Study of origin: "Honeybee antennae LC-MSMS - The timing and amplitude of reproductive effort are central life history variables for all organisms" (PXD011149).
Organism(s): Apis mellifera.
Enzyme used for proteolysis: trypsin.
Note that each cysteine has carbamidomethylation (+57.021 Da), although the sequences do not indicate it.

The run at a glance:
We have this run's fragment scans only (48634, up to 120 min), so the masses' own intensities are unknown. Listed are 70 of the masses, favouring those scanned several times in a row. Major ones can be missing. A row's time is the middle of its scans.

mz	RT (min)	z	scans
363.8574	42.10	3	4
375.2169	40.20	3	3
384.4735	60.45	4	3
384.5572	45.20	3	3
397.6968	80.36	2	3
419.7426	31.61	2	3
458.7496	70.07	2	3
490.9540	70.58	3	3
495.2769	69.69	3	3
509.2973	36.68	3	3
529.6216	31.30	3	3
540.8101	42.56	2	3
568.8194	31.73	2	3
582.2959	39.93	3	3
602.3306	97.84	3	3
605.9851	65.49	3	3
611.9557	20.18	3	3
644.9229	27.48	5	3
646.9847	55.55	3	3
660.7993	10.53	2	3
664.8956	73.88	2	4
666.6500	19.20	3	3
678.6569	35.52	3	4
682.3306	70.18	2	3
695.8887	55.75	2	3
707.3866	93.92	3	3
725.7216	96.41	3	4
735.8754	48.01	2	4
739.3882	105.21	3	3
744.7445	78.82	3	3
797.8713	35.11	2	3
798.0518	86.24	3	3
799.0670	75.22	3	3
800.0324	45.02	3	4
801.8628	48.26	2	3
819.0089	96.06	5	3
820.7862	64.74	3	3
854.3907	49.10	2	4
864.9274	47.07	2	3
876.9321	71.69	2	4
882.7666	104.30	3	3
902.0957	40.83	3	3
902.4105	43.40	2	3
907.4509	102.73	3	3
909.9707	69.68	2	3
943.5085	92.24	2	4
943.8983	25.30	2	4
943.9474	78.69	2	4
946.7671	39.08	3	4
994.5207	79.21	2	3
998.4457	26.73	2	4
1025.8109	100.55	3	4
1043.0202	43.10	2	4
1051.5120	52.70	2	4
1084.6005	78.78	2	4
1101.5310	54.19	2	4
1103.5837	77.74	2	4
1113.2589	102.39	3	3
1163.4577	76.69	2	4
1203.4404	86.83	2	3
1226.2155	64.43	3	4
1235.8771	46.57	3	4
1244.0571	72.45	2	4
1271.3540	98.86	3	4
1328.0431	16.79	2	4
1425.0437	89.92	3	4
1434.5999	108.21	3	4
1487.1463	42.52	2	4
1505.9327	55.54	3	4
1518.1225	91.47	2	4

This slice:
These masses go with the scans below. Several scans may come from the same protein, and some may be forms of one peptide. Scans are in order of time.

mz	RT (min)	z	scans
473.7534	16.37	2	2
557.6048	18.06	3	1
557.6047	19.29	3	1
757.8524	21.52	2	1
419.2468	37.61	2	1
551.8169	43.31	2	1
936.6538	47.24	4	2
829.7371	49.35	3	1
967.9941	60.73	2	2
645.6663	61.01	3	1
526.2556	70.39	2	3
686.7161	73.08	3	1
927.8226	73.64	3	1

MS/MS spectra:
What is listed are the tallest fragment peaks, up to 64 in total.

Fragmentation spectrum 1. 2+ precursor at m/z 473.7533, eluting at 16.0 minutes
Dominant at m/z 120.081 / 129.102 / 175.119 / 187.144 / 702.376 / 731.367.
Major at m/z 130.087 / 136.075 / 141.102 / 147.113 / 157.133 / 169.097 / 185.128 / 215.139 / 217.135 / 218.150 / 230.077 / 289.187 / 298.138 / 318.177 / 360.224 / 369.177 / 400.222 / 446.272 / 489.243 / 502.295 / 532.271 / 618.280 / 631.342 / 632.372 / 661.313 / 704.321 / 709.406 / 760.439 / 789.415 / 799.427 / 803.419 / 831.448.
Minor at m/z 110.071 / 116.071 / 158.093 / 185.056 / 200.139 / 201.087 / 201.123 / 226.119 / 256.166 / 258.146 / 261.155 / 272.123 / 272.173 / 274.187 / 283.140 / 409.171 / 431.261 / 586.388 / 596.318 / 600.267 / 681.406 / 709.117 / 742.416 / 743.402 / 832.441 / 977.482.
Leading candidate: FPAEAIGNK
ID confidence: 99%
Close rivals: -
Protein: palmitoyl-protein hydrolase (409201, A0A7M7R705)
Peaks accounted for:
m/z 120.081: Imm-F
m/z 129.102: y1-18
m/z 130.087: y1-17
m/z 147.113: y1
m/z 217.135: a2
m/z 261.155: y2
m/z 272.123: internal-AEA
m/z 298.138: internal-PAE
m/z 318.177: y3
m/z 369.177: internal-PAEA
m/z 400.222: y8^2
m/z 431.261: y4
m/z 502.295: y5
m/z 631.342: y6
m/z 702.376: y7
m/z 799.427: y8

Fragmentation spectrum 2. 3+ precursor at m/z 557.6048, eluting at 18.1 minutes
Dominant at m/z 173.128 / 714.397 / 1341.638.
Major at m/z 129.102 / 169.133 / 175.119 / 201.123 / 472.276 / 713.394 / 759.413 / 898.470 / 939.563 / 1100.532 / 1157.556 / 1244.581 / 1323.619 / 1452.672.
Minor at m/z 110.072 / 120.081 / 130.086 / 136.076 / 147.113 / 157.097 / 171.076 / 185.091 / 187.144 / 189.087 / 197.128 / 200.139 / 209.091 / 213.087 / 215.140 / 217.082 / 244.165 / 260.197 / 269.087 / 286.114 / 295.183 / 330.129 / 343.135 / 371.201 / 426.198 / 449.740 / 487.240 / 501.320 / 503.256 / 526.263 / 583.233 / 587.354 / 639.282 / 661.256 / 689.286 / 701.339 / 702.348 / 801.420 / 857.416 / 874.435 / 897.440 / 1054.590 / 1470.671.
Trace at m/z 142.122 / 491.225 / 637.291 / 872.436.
Leading candidate: SLEPSGPEDEEGIRR
ID confidence: 99%
Close rivals: -
Protein: palmitoyl-protein hydrolase (409201, A0A7M7R705)
Peaks accounted for:
m/z 157.097: internal-PS-28
m/z 173.128: a2
m/z 175.119: y1
m/z 185.091: internal-PS
m/z 201.123: b2
m/z 371.201: y6-18^2
m/z 501.320: y4
m/z 583.233: internal-PSGPED
m/z 759.413: y6
m/z 857.416: y7-17
m/z 874.435: y7
m/z 1100.532: y9
m/z 1157.556: y10
m/z 1244.581: y11
m/z 1323.619: y12-18
m/z 1341.638: y12
m/z 1452.672: y13-18
m/z 1470.671: y13

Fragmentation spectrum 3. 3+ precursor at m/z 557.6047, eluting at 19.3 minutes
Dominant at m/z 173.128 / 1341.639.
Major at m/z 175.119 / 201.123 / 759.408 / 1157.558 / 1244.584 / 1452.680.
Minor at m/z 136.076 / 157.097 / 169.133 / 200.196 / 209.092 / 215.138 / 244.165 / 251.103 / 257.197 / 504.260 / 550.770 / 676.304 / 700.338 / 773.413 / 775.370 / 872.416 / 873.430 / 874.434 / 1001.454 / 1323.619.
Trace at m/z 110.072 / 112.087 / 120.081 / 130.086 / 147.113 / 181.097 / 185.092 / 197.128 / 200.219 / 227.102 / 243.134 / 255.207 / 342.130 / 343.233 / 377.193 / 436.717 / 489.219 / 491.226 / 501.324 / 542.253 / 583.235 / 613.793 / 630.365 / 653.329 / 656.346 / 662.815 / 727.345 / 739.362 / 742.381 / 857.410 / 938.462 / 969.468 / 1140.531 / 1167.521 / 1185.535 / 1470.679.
Same precursor as scan 2. The peaks in common include scan 2's y1, y4, y6, y7, y10, y11, y12 and y13.
Leading candidate: SLEPSGPEDEEGIRR
ID confidence: 99%
Close rivals: -
Protein: palmitoyl-protein hydrolase (409201, A0A7M7R705)
Peaks accounted for:
m/z 112.087: Imm-R-17
m/z 157.097: internal-PS-28
m/z 173.128: a2
m/z 175.119: y1
m/z 185.092: internal-PS
m/z 201.123: b2
m/z 209.092: internal-EP-18
m/z 215.138: internal-LE-28
m/z 227.102: internal-EP
m/z 243.134: internal-LE
m/z 342.130: internal-PED
m/z 501.324: y4
m/z 542.253: y9-17^2
m/z 550.770: y9^2
m/z 583.235: internal-PSGPED
m/z 613.793: y11-18^2
m/z 630.365: y5
m/z 662.815: y12-17^2
m/z 742.381: y6-17
m/z 759.408: y6
m/z 857.410: y7-17
m/z 874.434: y7
m/z 1140.531: y10-17
m/z 1157.558: y10
m/z 1244.584: y11
m/z 1323.619: y12-18
m/z 1341.639: y12
m/z 1452.680: y13-18
m/z 1470.679: y13

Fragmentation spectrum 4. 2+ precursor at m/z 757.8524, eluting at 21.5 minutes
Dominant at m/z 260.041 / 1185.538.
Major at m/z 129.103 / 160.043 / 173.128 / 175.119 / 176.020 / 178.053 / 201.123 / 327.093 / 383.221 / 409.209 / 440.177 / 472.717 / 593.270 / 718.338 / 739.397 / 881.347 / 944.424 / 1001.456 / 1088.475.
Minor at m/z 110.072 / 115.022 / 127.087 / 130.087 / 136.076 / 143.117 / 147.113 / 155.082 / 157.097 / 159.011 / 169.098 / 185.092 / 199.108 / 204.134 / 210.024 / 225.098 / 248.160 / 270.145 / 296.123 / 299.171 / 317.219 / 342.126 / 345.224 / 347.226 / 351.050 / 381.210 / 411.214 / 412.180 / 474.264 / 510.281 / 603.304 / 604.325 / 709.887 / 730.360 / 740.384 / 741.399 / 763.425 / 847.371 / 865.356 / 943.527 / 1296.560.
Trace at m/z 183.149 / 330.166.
Compared with scan 3, this peptide measures about 156.10 Da lighter. Shared peaks include that scan's b2 and y1. Shifted by that mass, divided by the ion's charge: that scan's y4 to 345.224 (y3 here), y5 to 474.264 (y4 here), y6 to 603.304 (y5 here), y7 to 718.338 (y6 here), y9^2 to 472.717 (y8^2 here).
Leading candidate: SLEPSGPEDEEGIR
ID confidence: 99%
Close rivals: -
Protein: palmitoyl-protein hydrolase (409201, A0A7M7R705)
Peaks accounted for:
m/z 127.087: internal-GP-28
m/z 155.082: internal-GP
m/z 157.097: internal-PS-28
m/z 173.128: a2
m/z 175.119: y1
m/z 185.092: internal-PS
m/z 201.123: b2
m/z 330.166: b3
m/z 342.126: internal-PED
m/z 345.224: y3
m/z 409.209: b4-18
m/z 472.717: y8^2
m/z 474.264: y4
m/z 593.270: y11^2
m/z 603.304: y5
m/z 718.338: y6
m/z 847.371: y7
m/z 944.424: y8
m/z 1001.456: y9
m/z 1088.475: y10
m/z 1185.538: y11
m/z 1296.560: y12-18

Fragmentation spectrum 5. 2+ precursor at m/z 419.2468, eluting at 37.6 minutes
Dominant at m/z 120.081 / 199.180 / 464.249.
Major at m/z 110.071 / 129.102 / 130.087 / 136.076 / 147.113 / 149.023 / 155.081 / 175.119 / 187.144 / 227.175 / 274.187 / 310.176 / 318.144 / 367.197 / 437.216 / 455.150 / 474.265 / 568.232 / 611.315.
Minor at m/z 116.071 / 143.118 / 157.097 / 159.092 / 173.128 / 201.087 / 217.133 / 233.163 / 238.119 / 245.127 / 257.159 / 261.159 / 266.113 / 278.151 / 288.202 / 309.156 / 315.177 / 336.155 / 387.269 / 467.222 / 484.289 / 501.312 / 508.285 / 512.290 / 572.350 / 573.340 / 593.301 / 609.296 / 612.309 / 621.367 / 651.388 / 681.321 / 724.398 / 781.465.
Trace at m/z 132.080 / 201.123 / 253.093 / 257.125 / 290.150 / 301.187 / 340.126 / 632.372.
Leading candidate: LLFPGYK
ID confidence: 99%
Close rivals: -
Protein: Protein yellow-like (LOC113218568, A0A7M7SPM6)
Peaks accounted for:
m/z 120.081: Imm-F
m/z 129.102: y1-18
m/z 130.087: y1-17
m/z 136.076: Imm-Y
m/z 147.113: y1
m/z 155.081: internal-PG
m/z 199.180: a2
m/z 217.133: internal-FP-28
m/z 227.175: b2
m/z 233.163: internal-LF-28
m/z 245.127: internal-FP
m/z 261.159: internal-LF
m/z 310.176: y2
m/z 318.144: internal-PGY
m/z 367.197: y3
m/z 464.249: y4
m/z 611.315: y5
m/z 724.398: y6
Another precursor seems to contribute: DSHDLLVAEVR, charge 3, m/z 418.55; its peaks: y1 175.119, y2 274.187, b3 340.126, b4 455.150, y4 474.265, b5 568.232, b6 681.321

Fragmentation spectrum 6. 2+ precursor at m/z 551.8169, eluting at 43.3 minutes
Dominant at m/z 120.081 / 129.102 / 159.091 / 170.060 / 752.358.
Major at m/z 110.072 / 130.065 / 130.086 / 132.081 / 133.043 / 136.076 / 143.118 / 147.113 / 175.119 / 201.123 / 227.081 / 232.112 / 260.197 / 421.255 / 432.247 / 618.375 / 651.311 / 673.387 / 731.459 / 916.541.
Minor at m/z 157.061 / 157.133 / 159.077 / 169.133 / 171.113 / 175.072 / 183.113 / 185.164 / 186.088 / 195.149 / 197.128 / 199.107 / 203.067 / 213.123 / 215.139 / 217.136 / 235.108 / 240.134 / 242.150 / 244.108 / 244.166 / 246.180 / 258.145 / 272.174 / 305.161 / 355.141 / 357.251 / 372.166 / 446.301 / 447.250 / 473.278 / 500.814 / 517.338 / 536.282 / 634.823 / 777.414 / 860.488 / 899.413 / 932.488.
Leading candidate: WGQLTASVLK
ID confidence: 99%
Close rivals: -
Protein: palmitoyl-protein hydrolase (409201, A0A7M7R705)
Peaks accounted for:
m/z 129.102: y1-18
m/z 130.086: y1-17
m/z 147.113: y1
m/z 159.091: Imm-W
m/z 240.134: internal-ASV-18
m/z 244.108: b2
m/z 258.145: internal-ASV
m/z 260.197: y2
m/z 355.141: b3-17
m/z 372.166: b3
m/z 421.255: y8-18^2
m/z 446.301: y4
m/z 517.338: y5
m/z 618.375: y6
m/z 731.459: y7
m/z 916.541: y9

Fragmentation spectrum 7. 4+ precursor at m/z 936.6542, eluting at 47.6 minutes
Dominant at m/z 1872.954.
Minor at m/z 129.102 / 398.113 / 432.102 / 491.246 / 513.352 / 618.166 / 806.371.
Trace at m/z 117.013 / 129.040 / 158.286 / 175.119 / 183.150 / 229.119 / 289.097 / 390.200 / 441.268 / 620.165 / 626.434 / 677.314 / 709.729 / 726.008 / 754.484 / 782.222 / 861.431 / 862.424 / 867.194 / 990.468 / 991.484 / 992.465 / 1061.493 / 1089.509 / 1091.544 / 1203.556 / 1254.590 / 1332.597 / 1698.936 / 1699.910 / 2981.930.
Leading candidate: unidentified

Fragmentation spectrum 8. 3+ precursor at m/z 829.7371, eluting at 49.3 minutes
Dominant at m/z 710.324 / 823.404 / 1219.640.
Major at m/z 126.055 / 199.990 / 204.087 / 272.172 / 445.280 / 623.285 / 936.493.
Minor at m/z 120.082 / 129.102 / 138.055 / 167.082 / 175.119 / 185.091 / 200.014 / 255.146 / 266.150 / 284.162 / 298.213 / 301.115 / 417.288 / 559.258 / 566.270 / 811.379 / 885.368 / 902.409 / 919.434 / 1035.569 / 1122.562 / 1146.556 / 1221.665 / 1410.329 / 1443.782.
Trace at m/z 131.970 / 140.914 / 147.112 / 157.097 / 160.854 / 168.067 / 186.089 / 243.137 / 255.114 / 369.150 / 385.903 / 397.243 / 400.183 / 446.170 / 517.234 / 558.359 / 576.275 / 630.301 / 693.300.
Leading candidate: unknown

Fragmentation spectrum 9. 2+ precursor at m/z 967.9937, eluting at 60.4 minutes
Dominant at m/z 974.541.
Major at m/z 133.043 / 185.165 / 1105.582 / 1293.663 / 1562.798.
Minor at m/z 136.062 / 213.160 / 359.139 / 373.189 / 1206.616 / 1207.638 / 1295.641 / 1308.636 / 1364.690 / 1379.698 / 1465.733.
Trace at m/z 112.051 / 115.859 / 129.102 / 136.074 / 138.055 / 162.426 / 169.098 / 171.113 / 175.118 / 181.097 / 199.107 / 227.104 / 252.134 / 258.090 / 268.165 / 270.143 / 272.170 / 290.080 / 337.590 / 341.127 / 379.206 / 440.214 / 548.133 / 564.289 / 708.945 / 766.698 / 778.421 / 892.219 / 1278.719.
Leading candidate: VICPTASTMPVTLNAGFR
ID confidence: 99%
Close rivals: -
Protein: palmitoyl-protein hydrolase (409201, A0A7M7R705)
Peaks accounted for:
m/z 133.043: Imm-C(cam)
m/z 171.113: internal-PT-28
m/z 175.118: y1
m/z 181.097: internal-PT-18
m/z 185.165: a2
m/z 199.107: internal-PT
m/z 213.160: b2
m/z 252.134: internal-PTA-18
m/z 258.090: internal-CP
m/z 270.143: internal-PTA
m/z 341.127: internal-CPT-18
m/z 359.139: internal-CPT
m/z 373.189: b3
m/z 379.206: y3
m/z 564.289: y5
m/z 778.421: y7
m/z 974.541: y9
m/z 1105.582: y10
m/z 1206.616: y11
m/z 1293.663: y12
m/z 1364.690: y13
m/z 1465.733: y14
m/z 1562.798: y15

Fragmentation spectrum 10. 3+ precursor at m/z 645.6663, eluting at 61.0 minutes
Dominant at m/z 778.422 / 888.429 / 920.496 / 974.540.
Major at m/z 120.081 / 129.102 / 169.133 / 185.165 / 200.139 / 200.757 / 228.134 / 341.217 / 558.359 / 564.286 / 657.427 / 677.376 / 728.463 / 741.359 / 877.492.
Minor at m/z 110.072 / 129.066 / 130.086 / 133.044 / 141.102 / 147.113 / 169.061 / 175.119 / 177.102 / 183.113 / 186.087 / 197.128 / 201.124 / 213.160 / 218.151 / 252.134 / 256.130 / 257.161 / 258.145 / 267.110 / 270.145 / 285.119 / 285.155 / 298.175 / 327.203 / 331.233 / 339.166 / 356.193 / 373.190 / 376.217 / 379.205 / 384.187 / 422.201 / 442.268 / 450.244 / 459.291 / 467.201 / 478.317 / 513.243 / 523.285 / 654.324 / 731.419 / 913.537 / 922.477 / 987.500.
Same neutral mass as scan 9, in a different charge state. Recurring here: scan 9's b2, b3, y1, y3, y5, y7 and y9.
Leading candidate: VICPTASTMPVTLNAGFR
ID confidence: 99%
Close rivals: -
Protein: palmitoyl-protein hydrolase (409201, A0A7M7R705)
Peaks accounted for:
m/z 120.081: Imm-F
m/z 133.044: Imm-C(cam)
m/z 175.119: y1
m/z 185.165: a2
m/z 213.160: b2
m/z 252.134: internal-PTA-18
m/z 270.145: internal-PTA
m/z 298.175: internal-PVT
m/z 356.193: internal-LNAG
m/z 373.190: b3
m/z 379.205: y3
m/z 450.244: y4
m/z 564.286: y5
m/z 677.376: y6
m/z 778.422: y7
m/z 877.492: y8
m/z 974.540: y9
Another precursor seems to contribute: NLLLHSAGGGVGQAVVQLAK, charge 3, m/z 644.71; its peaks: y1 147.113, y2 218.151, b2 228.134, y3 331.233, b3 341.217, y4 459.291, y5 558.359, y6 657.427, y7 728.463, b10 920.496

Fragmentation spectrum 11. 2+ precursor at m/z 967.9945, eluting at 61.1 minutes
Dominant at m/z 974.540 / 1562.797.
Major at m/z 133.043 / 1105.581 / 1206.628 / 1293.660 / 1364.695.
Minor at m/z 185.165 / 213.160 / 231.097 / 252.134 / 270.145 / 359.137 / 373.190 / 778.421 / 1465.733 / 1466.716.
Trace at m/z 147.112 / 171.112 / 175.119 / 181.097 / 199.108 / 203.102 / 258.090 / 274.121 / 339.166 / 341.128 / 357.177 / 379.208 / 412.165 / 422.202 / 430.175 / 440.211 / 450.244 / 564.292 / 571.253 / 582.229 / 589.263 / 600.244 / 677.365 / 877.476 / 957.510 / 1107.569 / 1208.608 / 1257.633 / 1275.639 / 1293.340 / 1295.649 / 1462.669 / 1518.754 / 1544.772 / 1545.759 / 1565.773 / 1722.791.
The same precursor as scan 9. Recurring here: scan 9's y7, y9, y10, y11, y12, y13, y14 and y15.
Leading candidate: VICPTASTMPVTLNAGFR
ID confidence: 99%
Close rivals: -
Protein: palmitoyl-protein hydrolase (409201, A0A7M7R705)
Peaks accounted for:
m/z 133.043: Imm-C(cam)
m/z 171.112: internal-PT-28
m/z 175.119: y1
m/z 181.097: internal-PT-18
m/z 185.165: a2
m/z 199.108: internal-PT
m/z 213.160: b2
m/z 252.134: internal-PTA-18
m/z 258.090: internal-CP
m/z 270.145: internal-PTA
m/z 274.121: internal-IC
m/z 341.128: internal-CPT-18
m/z 357.177: internal-PTAS
m/z 359.137: internal-CPT
m/z 373.190: b3
m/z 379.208: y3
m/z 430.175: internal-CPTA
m/z 450.244: y4
m/z 564.292: y5
m/z 589.263: internal-PTASTM
m/z 677.365: y6
m/z 778.421: y7
m/z 957.510: y9-17
m/z 974.540: y9
m/z 1105.581: y10
m/z 1206.628: y11
m/z 1275.639: y12-18
m/z 1293.660: y12
m/z 1364.695: y13
m/z 1465.733: y14
m/z 1545.759: y15-17
m/z 1562.797: y15

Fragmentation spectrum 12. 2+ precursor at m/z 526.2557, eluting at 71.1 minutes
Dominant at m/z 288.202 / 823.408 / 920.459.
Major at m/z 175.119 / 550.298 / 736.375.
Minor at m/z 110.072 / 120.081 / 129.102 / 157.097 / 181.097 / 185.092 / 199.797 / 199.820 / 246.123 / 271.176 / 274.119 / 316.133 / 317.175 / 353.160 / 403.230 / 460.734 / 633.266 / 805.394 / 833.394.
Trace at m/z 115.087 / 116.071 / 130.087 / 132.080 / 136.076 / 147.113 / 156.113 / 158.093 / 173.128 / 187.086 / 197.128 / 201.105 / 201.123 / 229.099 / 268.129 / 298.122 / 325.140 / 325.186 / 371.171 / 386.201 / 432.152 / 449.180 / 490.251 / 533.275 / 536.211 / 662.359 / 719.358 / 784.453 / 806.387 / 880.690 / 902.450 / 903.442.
Leading candidate: MPSWFDLR
ID confidence: 99%
Close rivals: -
Protein: palmitoyl-protein hydrolase (409201, A0A7M7R705)
Peaks accounted for:
m/z 120.081: Imm-F
m/z 157.097: internal-PS-28
m/z 158.093: y1-17
m/z 175.119: y1
m/z 185.092: internal-PS
m/z 201.105: a2
m/z 229.099: b2
m/z 246.123: internal-SW-28
m/z 271.176: y2-17
m/z 274.119: internal-SW
m/z 288.202: y2
m/z 298.122: b3-18
m/z 316.133: b3
m/z 353.160: internal-PSW-18
m/z 371.171: internal-PSW
m/z 386.201: y3-17
m/z 403.230: y3
m/z 449.180: internal-WFD
m/z 460.734: y7^2
m/z 533.275: y4-17
m/z 536.211: internal-SWFD
m/z 550.298: y4
m/z 633.266: internal-PSWFD
m/z 736.375: y5
m/z 805.394: y6-18
m/z 806.387: y6-17
m/z 823.408: y6
m/z 902.450: y7-18
m/z 903.442: y7-17
m/z 920.459: y7

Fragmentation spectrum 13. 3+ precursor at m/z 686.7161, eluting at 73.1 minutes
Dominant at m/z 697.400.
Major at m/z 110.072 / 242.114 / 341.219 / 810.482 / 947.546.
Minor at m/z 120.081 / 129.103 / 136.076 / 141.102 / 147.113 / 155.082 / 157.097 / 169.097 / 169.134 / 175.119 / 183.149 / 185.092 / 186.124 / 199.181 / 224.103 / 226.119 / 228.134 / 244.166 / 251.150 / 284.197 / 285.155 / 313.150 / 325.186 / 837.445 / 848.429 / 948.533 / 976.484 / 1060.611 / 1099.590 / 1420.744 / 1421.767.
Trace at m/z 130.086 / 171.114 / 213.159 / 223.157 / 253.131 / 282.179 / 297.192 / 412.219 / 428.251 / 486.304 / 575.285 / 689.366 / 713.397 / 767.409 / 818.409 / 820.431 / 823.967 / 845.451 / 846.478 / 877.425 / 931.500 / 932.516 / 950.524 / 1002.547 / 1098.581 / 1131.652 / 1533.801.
Leading candidate: SPGAVLIDSSALHLPNPITR
ID confidence: 99%
Close rivals: -
Protein: Uncharacterized protein LOC726353 isoform X1 (726353, A0A7M7G005)
Peaks accounted for:
m/z 110.072: Imm-H
m/z 155.082: internal-PG
m/z 157.097: a2
m/z 171.114: internal-AV
m/z 175.119: y1
m/z 185.092: b2
m/z 186.124: y3-18^2
m/z 213.159: internal-VL
m/z 223.157: internal-LH-28
m/z 224.103: b3-18
m/z 226.119: internal-PGA
m/z 228.134: internal-GAV
m/z 242.114: b3
m/z 251.150: internal-LH
m/z 284.197: internal-AVL
m/z 285.155: a4
m/z 313.150: b4
m/z 325.186: internal-LPN
m/z 341.219: internal-GAVL
m/z 412.219: b5
m/z 486.304: y4
m/z 697.400: y6
m/z 810.482: y7
m/z 823.967: y15^2
m/z 947.546: y8
m/z 1131.652: y10
m/z 1420.744: y13

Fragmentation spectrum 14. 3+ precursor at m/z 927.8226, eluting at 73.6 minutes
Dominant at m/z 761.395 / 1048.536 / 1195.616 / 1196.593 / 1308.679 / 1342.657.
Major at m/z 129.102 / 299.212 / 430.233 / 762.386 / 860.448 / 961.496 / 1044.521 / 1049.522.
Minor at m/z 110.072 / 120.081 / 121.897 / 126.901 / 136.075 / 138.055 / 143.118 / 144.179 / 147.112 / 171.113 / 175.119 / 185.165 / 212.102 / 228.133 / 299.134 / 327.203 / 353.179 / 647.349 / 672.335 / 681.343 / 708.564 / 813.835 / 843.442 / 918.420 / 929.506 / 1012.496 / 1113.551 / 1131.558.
Leading candidate: IGGVKPETFDSQTILFSTVNSNGITR
ID confidence: 99%
Close rivals: -
Protein: Uncharacterized protein LOC726353 isoform X1 (726353, A0A7M7G005)
Peaks accounted for:
m/z 120.081: Imm-F
m/z 143.118: a2
m/z 171.113: b2
m/z 175.119: y1
m/z 228.133: b3
m/z 327.203: b4
m/z 647.349: y6
m/z 672.335: b13-17^2
m/z 761.395: y7
m/z 843.442: y8-17
m/z 860.448: y8
m/z 929.506: b9
m/z 961.496: y9
m/z 1044.521: b10
m/z 1048.536: y10
m/z 1113.551: b11-18
m/z 1131.558: b11
m/z 1195.616: y11
m/z 1308.679: y12
m/z 1342.657: b13-18

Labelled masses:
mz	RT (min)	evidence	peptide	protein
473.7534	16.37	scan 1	FPAEAIGNK	palmitoyl-protein hydrolase (A0A7M7R705)
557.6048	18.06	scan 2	SLEPSGPEDEEGIRR	palmitoyl-protein hydrolase (A0A7M7R705)
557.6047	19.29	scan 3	SLEPSGPEDEEGIRR	palmitoyl-protein hydrolase (A0A7M7R705)
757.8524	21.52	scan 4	SLEPSGPEDEEGIR	palmitoyl-protein hydrolase (A0A7M7R705)
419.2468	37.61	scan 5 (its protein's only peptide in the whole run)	LLFPGYK	Protein yellow-like (A0A7M7SPM6) (rests on one peptide)
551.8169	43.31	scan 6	WGQLTASVLK	palmitoyl-protein hydrolase (A0A7M7R705)
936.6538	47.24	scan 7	unknown	-
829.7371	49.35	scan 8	unknown	-
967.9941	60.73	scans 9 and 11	VICPTASTMPVTLNAGFR	palmitoyl-protein hydrolase (A0A7M7R705)
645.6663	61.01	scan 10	VICPTASTMPVTLNAGFR	palmitoyl-protein hydrolase (A0A7M7R705)
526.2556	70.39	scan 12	MPSWFDLR	palmitoyl-protein hydrolase (A0A7M7R705)
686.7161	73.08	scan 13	SPGAVLIDSSALHLPNPITR	Uncharacterized protein LOC726353 isoform X1 (A0A7M7G005)
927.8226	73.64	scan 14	IGGVKPETFDSQTILFSTVNSNGITR	Uncharacterized protein LOC726353 isoform X1 (A0A7M7G005)

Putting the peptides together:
- Scans 1, 2, 3, 4, 6, 9, 10, 11 and 12: 6 peptides of palmitoyl-protein hydrolase (409201, A0A7M7R705). These scans cover residues 46-86, 147-155 and 174-183 of its 219 residues.
- Scans 13 and 14: 2 peptides of Uncharacterized protein LOC726353 isoform X1 (726353, A0A7M7G005). These scans cover residues 31-56 and 120-139 of its 715 residues.